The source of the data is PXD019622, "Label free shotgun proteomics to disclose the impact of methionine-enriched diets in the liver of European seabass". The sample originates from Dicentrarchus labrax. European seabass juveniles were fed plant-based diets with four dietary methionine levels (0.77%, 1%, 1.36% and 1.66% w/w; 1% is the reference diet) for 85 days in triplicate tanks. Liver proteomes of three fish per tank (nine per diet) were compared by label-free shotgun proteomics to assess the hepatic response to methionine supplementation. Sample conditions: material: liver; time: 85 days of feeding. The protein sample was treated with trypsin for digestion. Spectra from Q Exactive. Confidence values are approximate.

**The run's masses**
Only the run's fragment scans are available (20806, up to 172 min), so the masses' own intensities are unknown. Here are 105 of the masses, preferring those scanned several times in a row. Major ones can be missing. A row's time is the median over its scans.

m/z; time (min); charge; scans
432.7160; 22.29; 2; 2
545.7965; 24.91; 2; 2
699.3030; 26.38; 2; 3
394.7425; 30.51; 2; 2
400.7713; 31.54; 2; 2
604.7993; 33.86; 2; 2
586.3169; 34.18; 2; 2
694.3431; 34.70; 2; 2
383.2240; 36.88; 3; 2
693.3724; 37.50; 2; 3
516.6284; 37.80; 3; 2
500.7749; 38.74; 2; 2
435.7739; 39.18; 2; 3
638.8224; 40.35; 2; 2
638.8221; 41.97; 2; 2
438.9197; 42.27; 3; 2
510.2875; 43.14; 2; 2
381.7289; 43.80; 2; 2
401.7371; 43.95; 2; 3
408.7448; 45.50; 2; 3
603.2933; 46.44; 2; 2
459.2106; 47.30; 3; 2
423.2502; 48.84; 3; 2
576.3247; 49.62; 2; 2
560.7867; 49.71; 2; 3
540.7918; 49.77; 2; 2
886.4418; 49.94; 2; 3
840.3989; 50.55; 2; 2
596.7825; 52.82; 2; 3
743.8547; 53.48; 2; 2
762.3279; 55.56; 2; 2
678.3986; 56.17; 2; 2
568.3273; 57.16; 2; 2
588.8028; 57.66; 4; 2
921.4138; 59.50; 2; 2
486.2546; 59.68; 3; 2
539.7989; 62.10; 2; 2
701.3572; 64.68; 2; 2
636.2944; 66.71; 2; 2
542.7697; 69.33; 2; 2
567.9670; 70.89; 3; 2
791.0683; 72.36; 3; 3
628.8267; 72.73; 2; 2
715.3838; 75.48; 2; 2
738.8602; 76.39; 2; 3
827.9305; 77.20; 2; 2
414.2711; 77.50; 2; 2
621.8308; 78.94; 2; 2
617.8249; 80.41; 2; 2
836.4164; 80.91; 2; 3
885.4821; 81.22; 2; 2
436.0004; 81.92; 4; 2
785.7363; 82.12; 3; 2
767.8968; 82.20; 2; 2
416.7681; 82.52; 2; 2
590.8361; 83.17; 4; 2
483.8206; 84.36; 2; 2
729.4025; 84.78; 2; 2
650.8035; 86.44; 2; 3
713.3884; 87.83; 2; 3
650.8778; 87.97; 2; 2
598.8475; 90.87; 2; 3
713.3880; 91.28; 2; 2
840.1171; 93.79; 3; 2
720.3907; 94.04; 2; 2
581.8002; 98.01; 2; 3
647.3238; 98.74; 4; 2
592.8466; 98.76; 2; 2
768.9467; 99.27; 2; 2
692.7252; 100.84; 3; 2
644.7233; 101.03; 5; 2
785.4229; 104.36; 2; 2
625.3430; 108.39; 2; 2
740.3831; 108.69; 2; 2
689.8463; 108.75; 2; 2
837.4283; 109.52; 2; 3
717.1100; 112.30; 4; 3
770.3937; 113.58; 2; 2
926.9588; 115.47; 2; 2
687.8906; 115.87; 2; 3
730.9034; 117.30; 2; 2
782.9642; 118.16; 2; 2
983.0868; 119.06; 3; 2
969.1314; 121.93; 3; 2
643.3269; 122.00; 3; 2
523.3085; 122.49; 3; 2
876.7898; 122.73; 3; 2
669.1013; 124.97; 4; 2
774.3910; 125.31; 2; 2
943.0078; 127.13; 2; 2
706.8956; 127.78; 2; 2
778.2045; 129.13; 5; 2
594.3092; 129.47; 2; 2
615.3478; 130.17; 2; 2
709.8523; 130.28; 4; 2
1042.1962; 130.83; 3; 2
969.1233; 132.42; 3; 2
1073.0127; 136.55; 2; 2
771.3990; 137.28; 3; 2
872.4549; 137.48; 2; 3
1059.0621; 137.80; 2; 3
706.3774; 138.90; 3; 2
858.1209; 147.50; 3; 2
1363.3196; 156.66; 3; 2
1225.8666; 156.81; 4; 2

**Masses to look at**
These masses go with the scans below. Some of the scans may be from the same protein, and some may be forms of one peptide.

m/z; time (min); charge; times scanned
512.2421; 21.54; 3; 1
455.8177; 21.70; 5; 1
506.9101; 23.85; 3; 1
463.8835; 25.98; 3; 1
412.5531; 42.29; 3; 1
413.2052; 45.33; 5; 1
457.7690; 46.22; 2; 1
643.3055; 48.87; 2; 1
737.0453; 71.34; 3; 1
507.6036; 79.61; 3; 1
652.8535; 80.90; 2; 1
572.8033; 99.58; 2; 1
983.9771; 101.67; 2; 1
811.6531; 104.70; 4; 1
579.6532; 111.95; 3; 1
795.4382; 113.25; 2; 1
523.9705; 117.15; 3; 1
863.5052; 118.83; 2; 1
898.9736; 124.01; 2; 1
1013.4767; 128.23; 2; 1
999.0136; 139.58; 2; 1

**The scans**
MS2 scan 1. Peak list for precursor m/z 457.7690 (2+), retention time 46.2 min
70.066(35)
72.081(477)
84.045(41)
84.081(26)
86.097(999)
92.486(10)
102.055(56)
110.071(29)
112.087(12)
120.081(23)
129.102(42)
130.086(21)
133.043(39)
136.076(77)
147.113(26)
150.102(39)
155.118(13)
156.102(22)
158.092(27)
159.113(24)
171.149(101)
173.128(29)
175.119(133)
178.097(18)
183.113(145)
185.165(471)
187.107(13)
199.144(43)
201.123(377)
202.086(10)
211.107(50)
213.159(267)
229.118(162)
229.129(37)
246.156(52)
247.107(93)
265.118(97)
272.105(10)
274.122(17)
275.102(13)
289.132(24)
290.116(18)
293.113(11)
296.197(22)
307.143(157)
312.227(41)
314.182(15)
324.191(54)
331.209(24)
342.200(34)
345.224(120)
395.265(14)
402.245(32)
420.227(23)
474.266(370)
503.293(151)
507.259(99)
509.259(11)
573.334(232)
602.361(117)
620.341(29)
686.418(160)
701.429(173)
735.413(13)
Hits: {"EVLVEVAR": "99%"}
Ions assigned: imm. L/I = 86.097, imm. V = 72.081, internal VL-CO = 185.165, a_2 = 201.123, y_4 = 474.266, internal VL = 213.159, y_5 = 573.334, b_2 = 229.118, y_6 = 686.418, y_1 = 175.119, y_3 = 345.224, a_1 = 102.055, b_3-H2O = 324.191, y_2 = 246.156, b_2-H2O = 211.107, imm. E-H2O = 84.045, internal VLV = 312.227, y_2-NH3 = 229.129, b_3 = 342.200, y_1-NH3 = 158.092, imm. R-NH3 = 112.087

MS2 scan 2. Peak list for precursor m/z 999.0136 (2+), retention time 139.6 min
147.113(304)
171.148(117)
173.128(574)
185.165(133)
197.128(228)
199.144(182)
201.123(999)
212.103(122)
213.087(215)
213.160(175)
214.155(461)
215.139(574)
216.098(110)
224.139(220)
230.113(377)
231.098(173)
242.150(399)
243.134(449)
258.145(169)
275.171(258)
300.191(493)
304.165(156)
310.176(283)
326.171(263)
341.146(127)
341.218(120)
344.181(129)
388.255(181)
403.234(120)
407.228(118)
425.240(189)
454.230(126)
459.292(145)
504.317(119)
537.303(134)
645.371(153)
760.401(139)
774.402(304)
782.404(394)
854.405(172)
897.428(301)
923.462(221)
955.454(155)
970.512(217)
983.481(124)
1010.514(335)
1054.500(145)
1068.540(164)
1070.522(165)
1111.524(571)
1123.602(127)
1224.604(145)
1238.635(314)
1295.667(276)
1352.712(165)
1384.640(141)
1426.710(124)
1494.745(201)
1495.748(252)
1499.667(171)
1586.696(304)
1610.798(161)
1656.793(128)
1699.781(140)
Hits: {"QIVTEMGGLLTAMDYVQK": "90%"}
Ions assigned: a_2 = 214.155, b_2 = 242.150, y_11 = 1238.635, y_1 = 147.113, y_12 = 1295.667, y_2 = 275.171, b_2-H2O = 224.139, b_4-NH3 = 425.240, y_7 = 854.405, y_2-NH3 = 258.145, y_9 = 1068.540, y_8 = 955.454, y_4 = 537.303, y_15 = 1656.793, y_13 = 1426.710, b_3 = 341.218

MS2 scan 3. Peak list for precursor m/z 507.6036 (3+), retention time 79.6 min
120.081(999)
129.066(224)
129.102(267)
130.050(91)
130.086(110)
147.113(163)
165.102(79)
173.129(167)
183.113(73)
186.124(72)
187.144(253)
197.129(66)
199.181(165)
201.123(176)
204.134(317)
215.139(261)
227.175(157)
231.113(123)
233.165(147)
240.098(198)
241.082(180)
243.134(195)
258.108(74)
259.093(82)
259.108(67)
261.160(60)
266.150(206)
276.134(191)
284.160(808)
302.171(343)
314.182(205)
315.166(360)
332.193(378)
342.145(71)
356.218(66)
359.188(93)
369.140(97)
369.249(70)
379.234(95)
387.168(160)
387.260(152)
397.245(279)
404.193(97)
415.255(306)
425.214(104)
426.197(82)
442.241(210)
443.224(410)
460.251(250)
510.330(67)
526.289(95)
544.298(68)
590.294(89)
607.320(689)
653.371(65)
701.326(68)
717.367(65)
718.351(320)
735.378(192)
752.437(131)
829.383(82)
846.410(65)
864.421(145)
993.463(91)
Hits: {"ISTLLEEQFQQGK": "99%"}
Ions assigned: imm. F = 120.081, b_3-H2O = 284.160, y_5 = 607.320, y_4-NH3 = 443.224, y_3 = 332.193, y_3-NH3 = 315.166, b_3 = 302.171, y_6-NH3 = 718.351, y_2 = 204.134, b_4 = 415.255, b_4-H2O = 397.245, y_1-H2O = 129.102, internal TL = 215.139, internal TL-CO = 187.144, y_4 = 460.251, y_4-H2O = 442.241, y_3-H2O = 314.182, internal EQ-H2O = 240.098, internal LE = 243.134, y_6 = 735.378, internal QF = 276.134, internal EE-H2O = 241.082, b_2 = 201.123, a_2 = 173.129, internal LL-CO = 199.181, y_1 = 147.113, internal LL = 227.175, a_4 = 387.260, y_7 = 864.421, y_1-NH3 = 130.086, internal QFQ = 404.193, y_8 = 993.463, y_5-NH3 = 590.294, internal EE = 259.093, internal EQ = 258.108, b_2-H2O = 183.113, y_2-H2O = 186.124, b_5-H2O = 510.330, internal TL-H2O = 197.129, internal LLE = 356.218, y_7-H2O = 846.410

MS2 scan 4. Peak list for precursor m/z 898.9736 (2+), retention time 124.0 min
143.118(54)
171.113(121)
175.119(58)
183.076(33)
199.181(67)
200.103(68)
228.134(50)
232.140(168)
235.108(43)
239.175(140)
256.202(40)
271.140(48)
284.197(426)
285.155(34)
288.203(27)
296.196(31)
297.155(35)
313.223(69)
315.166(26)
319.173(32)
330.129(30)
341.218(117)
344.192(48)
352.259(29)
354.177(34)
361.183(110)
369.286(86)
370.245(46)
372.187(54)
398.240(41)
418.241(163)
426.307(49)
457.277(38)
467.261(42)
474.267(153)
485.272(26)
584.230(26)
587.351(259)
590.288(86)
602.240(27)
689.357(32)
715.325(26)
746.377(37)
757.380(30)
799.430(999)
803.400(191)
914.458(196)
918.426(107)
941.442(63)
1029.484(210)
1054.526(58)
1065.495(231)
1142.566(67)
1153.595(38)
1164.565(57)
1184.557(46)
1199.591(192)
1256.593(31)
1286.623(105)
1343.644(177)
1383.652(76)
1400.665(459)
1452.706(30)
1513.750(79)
Hits: {"IGIIGGSGLDDPDILEGR": "99%"}
Ions assigned: y_7 = 799.430, y_14 = 1400.665, b_3 = 284.197, y_5 = 587.351, y_9 = 1029.484, y_8 = 914.458, y_11 = 1199.591, y_13 = 1343.644, y_2 = 232.140, y_4 = 474.267, b_2 = 171.113, internal GIIG = 341.218, y_3 = 361.183, y_12 = 1286.623, y_15 = 1513.750, y_10 = 1142.566, y_1 = 175.119, a_2 = 143.118, internal IGG = 228.134, a_3 = 256.202, y_15++ = 757.380, internal IGGS = 315.166
Probably co-isolated: AQALDRDGNLVDDFVFDGGVGDVGSR, 3+, precursor 898.76. Ions: b_2 = 200.103, b_3 = 271.140, y_3 = 319.173, y_4 = 418.241, y_6 = 590.288, y_7 = 689.357, y_8 = 746.377, y_9 = 803.400, y_10 = 918.426, b_9 = 941.442, b_10 = 1054.526, y_11 = 1065.495, b_11 = 1153.595, y_12 = 1164.565, b_13 = 1383.652

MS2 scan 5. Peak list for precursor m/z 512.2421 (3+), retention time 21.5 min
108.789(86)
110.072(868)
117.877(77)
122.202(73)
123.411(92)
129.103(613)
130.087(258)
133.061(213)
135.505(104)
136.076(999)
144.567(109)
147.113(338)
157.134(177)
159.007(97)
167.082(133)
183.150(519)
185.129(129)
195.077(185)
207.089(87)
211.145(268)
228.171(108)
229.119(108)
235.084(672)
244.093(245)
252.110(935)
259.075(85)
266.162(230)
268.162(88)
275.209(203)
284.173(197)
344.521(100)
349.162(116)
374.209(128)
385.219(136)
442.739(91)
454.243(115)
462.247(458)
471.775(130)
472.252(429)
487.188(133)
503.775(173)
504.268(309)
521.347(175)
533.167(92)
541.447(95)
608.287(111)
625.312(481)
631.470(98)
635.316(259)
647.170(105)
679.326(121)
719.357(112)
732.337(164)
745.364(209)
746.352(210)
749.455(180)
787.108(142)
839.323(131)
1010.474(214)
Hits: {"NHPIYM(ox)QYSTHK": "99%"}
Ions assigned: imm. Y = 136.076, b_2 = 252.110, imm. H = 110.072, b_2-NH3 = 235.084, y_1-H2O = 129.103, internal PI-CO = 183.150, b_5 = 625.312, b_4 = 462.247, y_4 = 472.252, y_1 = 147.113, internal PI = 211.145, y_5 = 635.316, y_1-NH3 = 130.087, y_2-H2O = 266.162, y_6-NH3 = 746.352, y_6-H2O = 745.364, y_2 = 284.173, y_3 = 385.219, internal PIY = 374.209, b_3 = 349.162, y_4-H2O = 454.243, b_5-NH3 = 608.287

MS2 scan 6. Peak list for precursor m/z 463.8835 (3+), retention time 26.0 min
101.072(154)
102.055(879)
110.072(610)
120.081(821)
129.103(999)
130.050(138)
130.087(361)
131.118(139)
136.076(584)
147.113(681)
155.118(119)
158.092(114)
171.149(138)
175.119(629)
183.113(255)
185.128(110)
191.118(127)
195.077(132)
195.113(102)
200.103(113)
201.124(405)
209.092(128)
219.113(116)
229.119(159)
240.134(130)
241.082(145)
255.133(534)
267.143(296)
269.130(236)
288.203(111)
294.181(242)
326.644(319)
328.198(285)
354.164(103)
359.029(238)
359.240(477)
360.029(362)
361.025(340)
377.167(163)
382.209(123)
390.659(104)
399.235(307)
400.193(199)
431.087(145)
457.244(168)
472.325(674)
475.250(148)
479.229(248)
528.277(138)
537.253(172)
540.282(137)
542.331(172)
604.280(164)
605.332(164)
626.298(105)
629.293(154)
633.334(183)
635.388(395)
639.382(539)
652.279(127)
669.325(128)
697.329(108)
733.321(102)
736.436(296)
Hits: {"KQAAEEEM(ox)YFK": "99%"}
Ions assigned: y_1-H2O = 129.103, imm. E = 102.055, b_2-H2O++ = 120.081, y_1 = 147.113, imm. Y = 136.076, y_1-NH3 = 130.087, b_4 = 399.235, b_3 = 328.198, y_2 = 294.181, y_3 = 457.244, y_4 = 604.280, imm. Q = 101.072, b_5 = 528.277, y_4-CH4SO = 540.282, b_2-NH3 = 240.134, y_5-CH4SO = 669.325, b_4-H2O++ = 191.118, b_4-NH3 = 382.209, y_5 = 733.321

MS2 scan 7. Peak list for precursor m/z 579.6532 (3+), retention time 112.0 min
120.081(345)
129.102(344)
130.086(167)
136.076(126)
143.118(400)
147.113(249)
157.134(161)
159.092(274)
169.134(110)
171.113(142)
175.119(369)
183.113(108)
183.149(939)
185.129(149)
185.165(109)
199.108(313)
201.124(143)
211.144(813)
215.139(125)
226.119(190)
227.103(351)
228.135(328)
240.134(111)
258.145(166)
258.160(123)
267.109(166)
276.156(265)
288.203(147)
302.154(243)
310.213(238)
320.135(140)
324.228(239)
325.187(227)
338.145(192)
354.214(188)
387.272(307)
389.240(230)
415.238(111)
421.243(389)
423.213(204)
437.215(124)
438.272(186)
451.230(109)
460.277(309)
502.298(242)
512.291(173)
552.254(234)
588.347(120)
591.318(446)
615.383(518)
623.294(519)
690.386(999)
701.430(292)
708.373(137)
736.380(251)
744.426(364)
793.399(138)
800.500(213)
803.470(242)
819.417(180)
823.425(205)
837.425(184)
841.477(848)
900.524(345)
Hits: {"WVHEAITPIVMALEK": "99%"}
Ions assigned: y_6 = 690.386, b_5 = 623.294, y_5 = 591.318, y_8 = 900.524, y_1-H2O = 129.102, y_4 = 460.277, imm. W = 159.092, y_2 = 276.156, b_6 = 736.380, y_1 = 147.113, internal VMA = 302.154, y_7 = 803.470, internal PIV = 310.213, b_4 = 552.254, y_3 = 389.240, b_3 = 423.213, internal HEA = 338.145, b_7 = 837.425, b_7-H2O = 819.417, internal PIVMA = 512.291, y_1-NH3 = 130.086, y_2-H2O = 258.145, internal HEA-H2O = 320.135, internal VHEA = 437.215, a_2 = 258.160, internal IVMA = 415.238, internal HEAI = 451.230

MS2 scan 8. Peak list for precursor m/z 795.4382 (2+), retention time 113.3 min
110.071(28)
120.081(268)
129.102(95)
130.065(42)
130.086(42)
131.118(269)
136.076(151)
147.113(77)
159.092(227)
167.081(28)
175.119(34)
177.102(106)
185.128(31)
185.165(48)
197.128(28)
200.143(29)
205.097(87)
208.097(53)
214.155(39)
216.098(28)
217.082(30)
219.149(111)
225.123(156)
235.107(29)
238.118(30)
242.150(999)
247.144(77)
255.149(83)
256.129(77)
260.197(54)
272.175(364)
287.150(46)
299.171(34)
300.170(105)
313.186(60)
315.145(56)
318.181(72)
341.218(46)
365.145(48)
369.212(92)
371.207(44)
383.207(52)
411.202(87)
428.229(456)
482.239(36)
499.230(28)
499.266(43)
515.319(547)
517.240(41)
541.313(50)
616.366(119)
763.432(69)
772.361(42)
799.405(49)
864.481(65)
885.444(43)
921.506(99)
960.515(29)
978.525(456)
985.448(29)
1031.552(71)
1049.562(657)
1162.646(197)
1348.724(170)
Hits: {"LQWIAGGTFTPSALK": "99%"}
Ions assigned: b_2 = 242.150, y_11 = 1049.562, y_5 = 515.319, y_10 = 978.525, b_3 = 428.229, internal WI-CO = 272.175, imm. F = 120.081, imm. W = 159.092, y_12 = 1162.646, y_13 = 1348.724, b_2-NH3 = 225.123, y_6 = 616.366, internal WI = 300.170, y_9 = 921.506, y_1-H2O = 129.102, internal PSAL = 369.212, b_3-NH3 = 411.202, internal PSA = 256.129, y_1 = 147.113, y_11-H2O = 1031.552, y_7 = 763.432, y_8 = 864.481, internal QW = 315.145, y_2 = 260.197, b_4 = 541.313, internal QW-CO = 287.150, internal WIA = 371.207, internal QWIA = 499.266, y_1-NH3 = 130.086, a_2 = 214.155, internal IAGG = 299.171, internal IA = 185.128, internal PSA-H2O = 238.118, y_10-H2O = 960.515, internal GGT = 216.098

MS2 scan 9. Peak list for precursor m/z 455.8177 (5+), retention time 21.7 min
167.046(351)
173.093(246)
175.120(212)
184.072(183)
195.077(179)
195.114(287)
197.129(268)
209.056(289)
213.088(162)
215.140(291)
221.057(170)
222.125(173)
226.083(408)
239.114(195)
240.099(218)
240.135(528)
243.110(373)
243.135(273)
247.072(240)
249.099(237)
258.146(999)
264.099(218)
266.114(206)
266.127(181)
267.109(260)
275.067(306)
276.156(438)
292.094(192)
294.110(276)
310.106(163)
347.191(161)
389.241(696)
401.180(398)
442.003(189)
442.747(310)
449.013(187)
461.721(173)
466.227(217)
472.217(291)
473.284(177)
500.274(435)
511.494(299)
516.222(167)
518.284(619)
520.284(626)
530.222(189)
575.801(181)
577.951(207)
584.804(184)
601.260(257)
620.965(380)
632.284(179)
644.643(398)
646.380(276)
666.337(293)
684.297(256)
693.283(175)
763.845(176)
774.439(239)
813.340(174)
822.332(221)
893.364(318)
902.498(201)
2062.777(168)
Hits: {"NQTAERDEYEHQQKELEK": "99%"}
Ions assigned: y_2-H2O = 258.146, y_3 = 389.241, y_8++ = 520.284, y_4 = 518.284, y_2 = 276.156, y_4-H2O = 500.274, b_2-NH3 = 226.083, y_15+++ = 644.643, internal ERD = 401.180, y_14+++ = 620.965, b_2 = 243.110, y_7-H2O++ = 442.747, y_10++ = 666.337, internal AERD = 472.217, internal EL-CO = 215.140, y_5 = 646.380, internal EL = 243.135, internal EH = 267.109, internal TA = 173.093, y_6 = 774.439, internal EH-H2O = 249.099, y_13+++ = 577.951, y_7 = 902.498, internal EH-CO = 239.114, internal ERDE = 530.222, y_9++ = 584.804, y_9-H2O++ = 575.801, internal HQ = 266.127, y_8+++ = 347.191

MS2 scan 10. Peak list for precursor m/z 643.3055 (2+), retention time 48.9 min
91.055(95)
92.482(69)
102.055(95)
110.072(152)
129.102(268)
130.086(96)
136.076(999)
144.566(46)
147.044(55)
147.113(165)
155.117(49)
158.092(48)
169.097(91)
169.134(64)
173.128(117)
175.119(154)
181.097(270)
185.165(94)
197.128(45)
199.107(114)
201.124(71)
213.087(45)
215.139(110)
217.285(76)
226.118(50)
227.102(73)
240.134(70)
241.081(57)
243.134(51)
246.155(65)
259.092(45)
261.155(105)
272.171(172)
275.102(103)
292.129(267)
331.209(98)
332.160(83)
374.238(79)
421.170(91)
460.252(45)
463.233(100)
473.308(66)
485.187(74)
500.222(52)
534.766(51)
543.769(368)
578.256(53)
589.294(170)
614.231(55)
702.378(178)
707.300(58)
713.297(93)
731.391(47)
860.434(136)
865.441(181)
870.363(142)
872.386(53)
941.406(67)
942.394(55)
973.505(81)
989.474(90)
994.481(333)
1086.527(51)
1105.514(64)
Hits: {"YQEYIEEGVR": "99%"}
Ions assigned: imm. Y = 136.076, y_8 = 994.481, b_2 = 292.129, y_7 = 865.441, y_6 = 702.378, y_5 = 589.294, y_1 = 175.119, b_2-NH3 = 275.102, y_3 = 331.209, imm. E = 102.055, b_3 = 421.170, y_9-NH3 = 1105.514, y_1-NH3 = 158.092, y_4 = 460.252

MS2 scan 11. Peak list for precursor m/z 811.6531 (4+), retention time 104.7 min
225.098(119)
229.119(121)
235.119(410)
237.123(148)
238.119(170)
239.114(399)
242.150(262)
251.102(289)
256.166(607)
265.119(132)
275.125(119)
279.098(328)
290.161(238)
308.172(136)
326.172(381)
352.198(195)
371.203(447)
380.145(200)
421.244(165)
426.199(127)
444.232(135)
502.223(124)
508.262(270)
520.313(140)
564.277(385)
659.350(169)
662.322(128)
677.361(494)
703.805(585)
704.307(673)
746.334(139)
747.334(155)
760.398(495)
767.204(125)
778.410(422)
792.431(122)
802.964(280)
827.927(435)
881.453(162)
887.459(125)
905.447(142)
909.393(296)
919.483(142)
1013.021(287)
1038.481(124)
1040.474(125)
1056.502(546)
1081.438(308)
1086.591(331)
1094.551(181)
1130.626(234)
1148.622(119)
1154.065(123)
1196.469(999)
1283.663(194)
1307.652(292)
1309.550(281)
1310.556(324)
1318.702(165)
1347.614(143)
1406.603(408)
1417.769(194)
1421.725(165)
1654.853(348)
Hits: {"HTLPDLTYDYGALEPHINAEIMQLHHSK": "90%"}
Ions assigned: b_9 = 1056.502, b_7-H2O = 760.398, b_6 = 677.361, y_3 = 371.203, y_14++ = 827.927, b_7 = 778.410, b_2 = 239.114, b_5 = 564.277, internal LPD = 326.172, y_14 = 1654.853, y_11 = 1307.652, y_18++ = 1013.021, y_4 = 508.262, internal GAL = 242.150, internal TYD = 380.145, b_3 = 352.198, y_19++ = 1094.551, b_6-H2O = 659.350, b_12 = 1347.614, internal PHINAE = 662.322, b_9-H2O = 1038.481

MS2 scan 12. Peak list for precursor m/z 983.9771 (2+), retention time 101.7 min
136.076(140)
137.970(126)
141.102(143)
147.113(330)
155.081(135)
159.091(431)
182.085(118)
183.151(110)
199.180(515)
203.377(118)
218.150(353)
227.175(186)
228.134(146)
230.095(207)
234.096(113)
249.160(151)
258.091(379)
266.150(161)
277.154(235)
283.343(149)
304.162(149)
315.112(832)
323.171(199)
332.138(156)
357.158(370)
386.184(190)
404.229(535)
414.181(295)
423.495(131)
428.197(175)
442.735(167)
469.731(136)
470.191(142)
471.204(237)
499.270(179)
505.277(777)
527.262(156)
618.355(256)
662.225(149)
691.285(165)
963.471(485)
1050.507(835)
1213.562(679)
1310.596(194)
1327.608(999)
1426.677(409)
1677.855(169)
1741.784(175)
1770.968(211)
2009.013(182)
Hits: {"LLGPC(cam)VNYSGC(cam)QITWAK": "99%"}
Ions assigned: y_11 = 1327.608, y_9 = 1050.507, internal GPC(cam) = 315.112, y_4 = 505.277, y_10 = 1213.562, y_3 = 404.229, a_2 = 199.180, y_8 = 963.471, imm. W = 159.091, y_12 = 1426.677, internal PC(cam) = 258.091, internal PC(cam)V = 357.158, y_2 = 218.150, y_1 = 147.113, internal GPC(cam)V = 414.181, y_5 = 618.355, internal PC(cam)VN = 471.204, internal PC(cam)-CO = 230.095, b_2 = 227.175, internal LGPC(cam) = 428.197, imm. Y = 136.076, internal GP = 155.081

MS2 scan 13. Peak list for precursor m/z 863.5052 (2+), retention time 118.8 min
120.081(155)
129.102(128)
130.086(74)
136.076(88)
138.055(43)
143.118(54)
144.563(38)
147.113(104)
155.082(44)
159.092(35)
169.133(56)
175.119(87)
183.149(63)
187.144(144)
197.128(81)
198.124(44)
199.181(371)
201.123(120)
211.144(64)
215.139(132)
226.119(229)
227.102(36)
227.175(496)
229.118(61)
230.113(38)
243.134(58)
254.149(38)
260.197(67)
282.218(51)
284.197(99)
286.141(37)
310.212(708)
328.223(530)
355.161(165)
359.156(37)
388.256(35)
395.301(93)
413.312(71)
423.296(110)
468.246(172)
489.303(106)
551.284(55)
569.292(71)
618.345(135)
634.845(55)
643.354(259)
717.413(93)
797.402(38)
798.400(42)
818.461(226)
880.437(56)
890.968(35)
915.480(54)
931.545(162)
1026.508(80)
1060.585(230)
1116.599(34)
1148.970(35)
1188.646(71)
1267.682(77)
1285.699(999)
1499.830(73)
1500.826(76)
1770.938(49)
Hits: unknown

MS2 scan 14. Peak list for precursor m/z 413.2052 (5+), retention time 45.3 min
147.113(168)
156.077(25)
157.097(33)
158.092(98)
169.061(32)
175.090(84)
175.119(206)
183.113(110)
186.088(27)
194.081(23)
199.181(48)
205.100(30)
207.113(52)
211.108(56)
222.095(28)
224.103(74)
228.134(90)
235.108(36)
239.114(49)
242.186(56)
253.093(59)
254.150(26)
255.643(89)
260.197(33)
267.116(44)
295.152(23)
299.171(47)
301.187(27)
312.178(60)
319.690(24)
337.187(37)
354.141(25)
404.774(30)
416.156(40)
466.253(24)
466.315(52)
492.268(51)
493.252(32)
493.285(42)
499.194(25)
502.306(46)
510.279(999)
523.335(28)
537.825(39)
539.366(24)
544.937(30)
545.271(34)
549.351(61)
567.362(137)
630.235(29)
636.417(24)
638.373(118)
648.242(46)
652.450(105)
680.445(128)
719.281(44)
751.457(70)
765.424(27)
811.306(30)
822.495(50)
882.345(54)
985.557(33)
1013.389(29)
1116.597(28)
Hits: {"LNAMYDHTMYALKPTHR": "99%"}
Ions assigned: y_4 = 510.279, y_1 = 175.119, y_5 = 638.373, y_1-NH3 = 158.092, b_2 = 228.134, y_4++ = 255.643, y_6 = 751.457, y_2 = 312.178, internal DH = 253.093, b_2-NH3 = 211.108, internal LK = 242.186, internal YA-CO = 207.113, y_4-H2O = 492.268, y_7 = 822.495, internal HT = 239.114, b_3 = 299.171, y_8++ = 493.285, internal YDH = 416.156, internal YA = 235.108, y_13+++ M+1 = 545.271, y_8 = 985.557, y_4-NH3 = 493.252, y_13+++ = 544.937, y_9 = 1116.597, internal NA = 186.088, internal DHT = 354.141, y_5++ = 319.690, y_2-NH3 = 295.152

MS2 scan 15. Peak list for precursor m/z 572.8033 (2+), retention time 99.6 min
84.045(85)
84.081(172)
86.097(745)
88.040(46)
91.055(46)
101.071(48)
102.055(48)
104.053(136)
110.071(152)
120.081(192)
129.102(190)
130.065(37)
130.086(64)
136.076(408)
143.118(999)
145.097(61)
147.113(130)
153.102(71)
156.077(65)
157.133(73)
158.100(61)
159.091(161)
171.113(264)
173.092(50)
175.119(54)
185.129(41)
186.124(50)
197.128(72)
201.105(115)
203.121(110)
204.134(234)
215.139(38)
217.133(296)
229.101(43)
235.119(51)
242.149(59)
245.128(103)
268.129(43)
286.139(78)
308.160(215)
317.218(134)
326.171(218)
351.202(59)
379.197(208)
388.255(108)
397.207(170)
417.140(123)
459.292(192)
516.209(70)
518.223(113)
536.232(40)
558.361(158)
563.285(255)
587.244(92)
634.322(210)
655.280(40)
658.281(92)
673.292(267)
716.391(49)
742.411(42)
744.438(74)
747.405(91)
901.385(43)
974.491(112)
Hits: {"AVDDWVAAIGK": "99%"}
Ions assigned: a_2 = 143.118, imm. L/I = 86.097, b_2 = 171.113, y_2 = 204.134, y_5 = 459.292, y_1-H2O = 129.102, imm. K-NH3 = 84.081, imm. W = 159.091, y_6 = 558.361, y_3 = 317.218, y_1 = 147.113, internal DDW = 417.140, y_9 = 974.491, y_4 = 388.255, b_5 = 587.244, b_3 = 286.139, y_7 = 744.438, internal AI-CO = 157.133, b_2-H2O = 153.102, internal VDDW = 516.209, y_1-NH3 = 130.086, internal VAA = 242.149, y_2-H2O = 186.124, imm. D = 88.040, b_3-H2O = 268.129, internal AI = 185.129

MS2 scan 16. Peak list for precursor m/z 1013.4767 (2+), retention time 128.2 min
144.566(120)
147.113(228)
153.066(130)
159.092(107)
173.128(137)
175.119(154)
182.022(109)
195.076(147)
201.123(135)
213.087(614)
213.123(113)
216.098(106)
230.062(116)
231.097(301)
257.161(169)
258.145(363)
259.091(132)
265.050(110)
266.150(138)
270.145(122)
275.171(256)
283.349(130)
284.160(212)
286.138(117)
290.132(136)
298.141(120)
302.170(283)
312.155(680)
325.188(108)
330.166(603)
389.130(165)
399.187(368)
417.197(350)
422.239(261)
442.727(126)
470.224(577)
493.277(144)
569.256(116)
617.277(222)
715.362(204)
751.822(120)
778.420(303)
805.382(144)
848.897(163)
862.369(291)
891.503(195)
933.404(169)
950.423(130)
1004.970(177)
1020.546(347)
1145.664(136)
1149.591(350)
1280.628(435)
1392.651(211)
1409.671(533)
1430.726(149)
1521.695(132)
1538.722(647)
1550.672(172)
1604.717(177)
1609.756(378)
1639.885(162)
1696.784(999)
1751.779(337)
Hits: unidentified

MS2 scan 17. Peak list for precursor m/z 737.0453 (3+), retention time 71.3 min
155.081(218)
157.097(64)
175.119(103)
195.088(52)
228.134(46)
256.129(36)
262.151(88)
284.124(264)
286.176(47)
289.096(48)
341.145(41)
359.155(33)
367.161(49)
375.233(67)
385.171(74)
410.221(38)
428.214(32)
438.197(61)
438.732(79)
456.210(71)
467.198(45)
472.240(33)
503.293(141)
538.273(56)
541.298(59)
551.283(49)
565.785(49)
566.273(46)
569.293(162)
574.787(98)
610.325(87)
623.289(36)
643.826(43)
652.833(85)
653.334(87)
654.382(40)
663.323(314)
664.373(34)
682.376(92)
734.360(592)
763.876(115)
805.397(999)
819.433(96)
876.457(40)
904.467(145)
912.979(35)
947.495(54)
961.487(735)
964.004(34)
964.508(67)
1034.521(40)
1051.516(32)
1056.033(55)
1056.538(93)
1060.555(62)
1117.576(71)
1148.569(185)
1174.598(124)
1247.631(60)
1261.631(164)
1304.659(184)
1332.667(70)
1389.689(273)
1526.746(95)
Hits: no confident match

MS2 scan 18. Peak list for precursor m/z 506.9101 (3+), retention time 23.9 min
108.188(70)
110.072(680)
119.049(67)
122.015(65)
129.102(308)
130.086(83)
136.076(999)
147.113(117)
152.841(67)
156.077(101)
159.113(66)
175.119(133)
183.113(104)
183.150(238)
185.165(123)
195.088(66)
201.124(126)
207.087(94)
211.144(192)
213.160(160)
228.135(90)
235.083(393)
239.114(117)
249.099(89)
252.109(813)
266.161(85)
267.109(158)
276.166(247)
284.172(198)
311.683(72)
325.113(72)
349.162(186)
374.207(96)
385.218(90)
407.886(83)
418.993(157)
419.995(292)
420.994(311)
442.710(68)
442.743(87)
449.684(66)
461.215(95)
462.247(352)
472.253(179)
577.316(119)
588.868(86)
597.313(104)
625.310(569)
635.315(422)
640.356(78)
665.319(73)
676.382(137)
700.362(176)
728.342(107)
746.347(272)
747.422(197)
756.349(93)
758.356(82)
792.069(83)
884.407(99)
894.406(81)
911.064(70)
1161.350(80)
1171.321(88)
Against scan 5, this peptide measures about 16.00 Da lighter. The peaks in common include scan 5's b_3, b_4, b_5, y_1, y_2, y_3, y_4 and y_5.
Hits: {"NHPIYMQYSTHK": "99%"}
Ions assigned: imm. Y = 136.076, b_2 = 252.109, imm. H = 110.072, b_5 = 625.310, y_5 = 635.315, b_2-NH3 = 235.083, b_4 = 462.247, y_1-H2O = 129.102, y_6-NH3 = 746.347, internal PI-CO = 183.150, y_2 = 284.172, internal PI = 211.144, b_3 = 349.162, y_4 = 472.253, y_1 = 147.113, internal TH = 239.114, a_5 = 597.313, b_7 = 884.407, internal PIY = 374.207, b_6 = 756.349, y_3 = 385.218, y_2-H2O = 266.161, y_1-NH3 = 130.086, y_7 = 894.406, b_7++ = 442.710

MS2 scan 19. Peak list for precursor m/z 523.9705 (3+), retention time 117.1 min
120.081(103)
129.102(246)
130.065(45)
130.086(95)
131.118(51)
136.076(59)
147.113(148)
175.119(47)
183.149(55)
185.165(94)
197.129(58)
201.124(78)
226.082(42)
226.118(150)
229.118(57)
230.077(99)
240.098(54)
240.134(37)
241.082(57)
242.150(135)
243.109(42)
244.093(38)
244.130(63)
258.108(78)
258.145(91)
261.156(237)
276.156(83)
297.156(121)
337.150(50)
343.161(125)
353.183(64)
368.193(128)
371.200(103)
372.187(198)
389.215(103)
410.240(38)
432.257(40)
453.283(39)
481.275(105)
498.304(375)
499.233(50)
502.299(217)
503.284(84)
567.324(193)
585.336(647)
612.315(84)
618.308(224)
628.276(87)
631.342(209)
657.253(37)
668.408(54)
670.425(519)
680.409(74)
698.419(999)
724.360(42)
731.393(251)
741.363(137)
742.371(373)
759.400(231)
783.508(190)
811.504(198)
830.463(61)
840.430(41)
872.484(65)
Hits: {"RLLDSLIQELQNK": "99%"}
Ions assigned: b_6 = 698.419, b_5 = 585.336, a_6 = 670.425, b_4 = 498.304, y_6-NH3 = 742.371, y_1-H2O = 129.102, y_2 = 261.156, y_6 = 759.400, y_4 = 502.299, y_5 = 631.342, y_3-NH3 = 372.187, b_7 = 811.504, b_5-H2O = 567.324, a_7 = 783.508, y_1 = 147.113, internal IQ = 242.150, b_4-NH3 = 481.275, y_3 = 389.215, y_6-H2O++ = 371.200, y_1-NH3 = 130.086, internal QE = 258.108, internal SL = 201.124, b_6-H2O = 680.409, y_7 = 872.484, y_2-NH3 = 244.130, internal LD = 229.118, internal QE-H2O = 240.098, internal QN = 243.109

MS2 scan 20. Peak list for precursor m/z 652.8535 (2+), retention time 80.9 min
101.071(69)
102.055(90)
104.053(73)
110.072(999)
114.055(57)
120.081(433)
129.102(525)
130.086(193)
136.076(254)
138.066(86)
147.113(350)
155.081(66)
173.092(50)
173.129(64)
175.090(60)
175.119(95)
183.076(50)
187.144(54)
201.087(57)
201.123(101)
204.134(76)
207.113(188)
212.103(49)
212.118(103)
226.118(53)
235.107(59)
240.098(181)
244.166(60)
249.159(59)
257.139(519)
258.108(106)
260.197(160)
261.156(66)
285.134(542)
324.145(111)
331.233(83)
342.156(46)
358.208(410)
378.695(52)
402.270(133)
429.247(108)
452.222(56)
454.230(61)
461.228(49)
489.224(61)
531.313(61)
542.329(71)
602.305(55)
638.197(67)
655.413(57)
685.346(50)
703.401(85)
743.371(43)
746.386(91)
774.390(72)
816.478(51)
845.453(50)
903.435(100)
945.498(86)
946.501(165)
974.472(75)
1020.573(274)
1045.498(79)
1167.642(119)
Hits: {"HFGFLTAEAALK": "99%"}
Ions assigned: imm. H = 110.072, b_2 = 285.134, y_1-H2O = 129.102, a_2 = 257.139, imm. F = 120.081, y_1 = 147.113, y_10 = 1020.573, y_1-NH3 = 130.086, y_2 = 260.197, y_4 = 402.270, y_11 = 1167.642, b_3-H2O = 324.145, b_8 = 903.435, imm. E = 102.055, y_7 = 703.401, y_3 = 331.233, b_9 = 974.472, b_7 = 774.390, internal TA-H2O = 155.081, y_5 = 531.313, b_4 = 489.224, internal AE = 201.087, b_8++ = 452.222, b_5 = 602.305, b_7-H2O++ = 378.695, y_8 = 816.478, b_6-H2O = 685.346, internal AE-H2O = 183.076, internal TA = 173.092, a_4 = 461.228, b_3 = 342.156

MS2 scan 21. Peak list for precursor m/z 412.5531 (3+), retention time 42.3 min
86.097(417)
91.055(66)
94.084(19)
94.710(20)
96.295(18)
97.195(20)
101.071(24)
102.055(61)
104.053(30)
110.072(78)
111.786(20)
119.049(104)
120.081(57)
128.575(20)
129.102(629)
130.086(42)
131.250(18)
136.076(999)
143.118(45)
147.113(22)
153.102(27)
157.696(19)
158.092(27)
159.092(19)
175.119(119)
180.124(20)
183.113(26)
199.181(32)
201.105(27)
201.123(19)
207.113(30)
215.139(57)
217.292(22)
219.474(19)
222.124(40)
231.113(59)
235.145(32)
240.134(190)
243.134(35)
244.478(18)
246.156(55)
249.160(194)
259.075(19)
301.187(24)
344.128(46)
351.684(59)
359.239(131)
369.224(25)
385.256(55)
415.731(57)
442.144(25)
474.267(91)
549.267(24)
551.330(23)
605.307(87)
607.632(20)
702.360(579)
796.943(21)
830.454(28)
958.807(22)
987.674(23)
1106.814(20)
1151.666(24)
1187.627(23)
Hits: {"YLEKPMDIAR": "99%"}
Ions assigned: imm. Y = 136.076, y_6 = 702.360, imm. L/I = 86.097, a_2 = 249.160, y_3 = 359.239, y_1 = 175.119, y_4 = 474.267, y_5 = 605.307, imm. E = 102.055, y_6++ = 351.684, y_7++ = 415.731, internal LE-CO = 215.139, y_2 = 246.156, internal PMD = 344.128, internal LE = 243.134, imm. M = 104.053, y_7 = 830.454, y_1-NH3 = 158.092, y_3++ = 180.124

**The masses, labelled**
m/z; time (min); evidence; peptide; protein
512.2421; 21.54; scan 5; NHPIYM(ox)QYSTHK; ptbp1a
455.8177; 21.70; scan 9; NQTAERDEYEHQQKELEK; Heat shock protein 8 (A0A8P4KLS4)
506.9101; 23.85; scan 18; NHPIYMQYSTHK; ptbp1a
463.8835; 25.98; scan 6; KQAAEEEM(ox)YFK; atp5if1b
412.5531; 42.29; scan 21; YLEKPMDIAR; stat3
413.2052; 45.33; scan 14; LNAMYDHTMYALKPTHR; Flavin-containing monooxygenase (A0A8C4DID8)
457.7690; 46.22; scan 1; EVLVEVAR; Purine nucleoside phosphorylase (A0A8C4EDW4)
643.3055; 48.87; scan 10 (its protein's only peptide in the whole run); YQEYIEEGVR; rnf114 (rests on one peptide)
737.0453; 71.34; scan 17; not assigned; -
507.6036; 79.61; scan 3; ISTLLEEQFQQGK; rps8a
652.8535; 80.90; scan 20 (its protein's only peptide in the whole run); HFGFLTAEAALK; khk (rests on one peptide)
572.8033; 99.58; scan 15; AVDDWVAAIGK; ptgesl
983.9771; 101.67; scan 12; LLGPC(cam)VNYSGC(cam)QITWAK; stat3
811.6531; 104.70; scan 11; HTLPDLTYDYGALEPHINAEIMQLHHSK; sod2
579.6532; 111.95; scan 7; WVHEAITPIVMALEK; NAAA
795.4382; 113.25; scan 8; LQWIAGGTFTPSALK; Collagen alpha-2(VI) chain (A0A8C4HKA0)
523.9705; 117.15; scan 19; RLLDSLIQELQNK; Signal transducer and activator of transcription (A0A8P4G957)
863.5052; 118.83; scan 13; not assigned; -
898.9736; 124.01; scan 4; IGIIGGSGLDDPDILEGR; Purine nucleoside phosphorylase (A0A8C4EDW4)
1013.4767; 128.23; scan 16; not assigned; -
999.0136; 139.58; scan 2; QIVTEMGGLLTAMDYVQK; stat3

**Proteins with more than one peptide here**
- Scans 1 and 4: 2 peptides of Purine nucleoside phosphorylase (A0A8C4EDW4). These scans cover residues 9-26 and 147-154 of its 303 residues.
- Scans 2, 12 and 21: 3 peptides of Signal transducer and activator of transcription (stat3, A0A8C4HUY8). These scans cover residues 94-103, 217-234 and 533-549 of its 764 residues.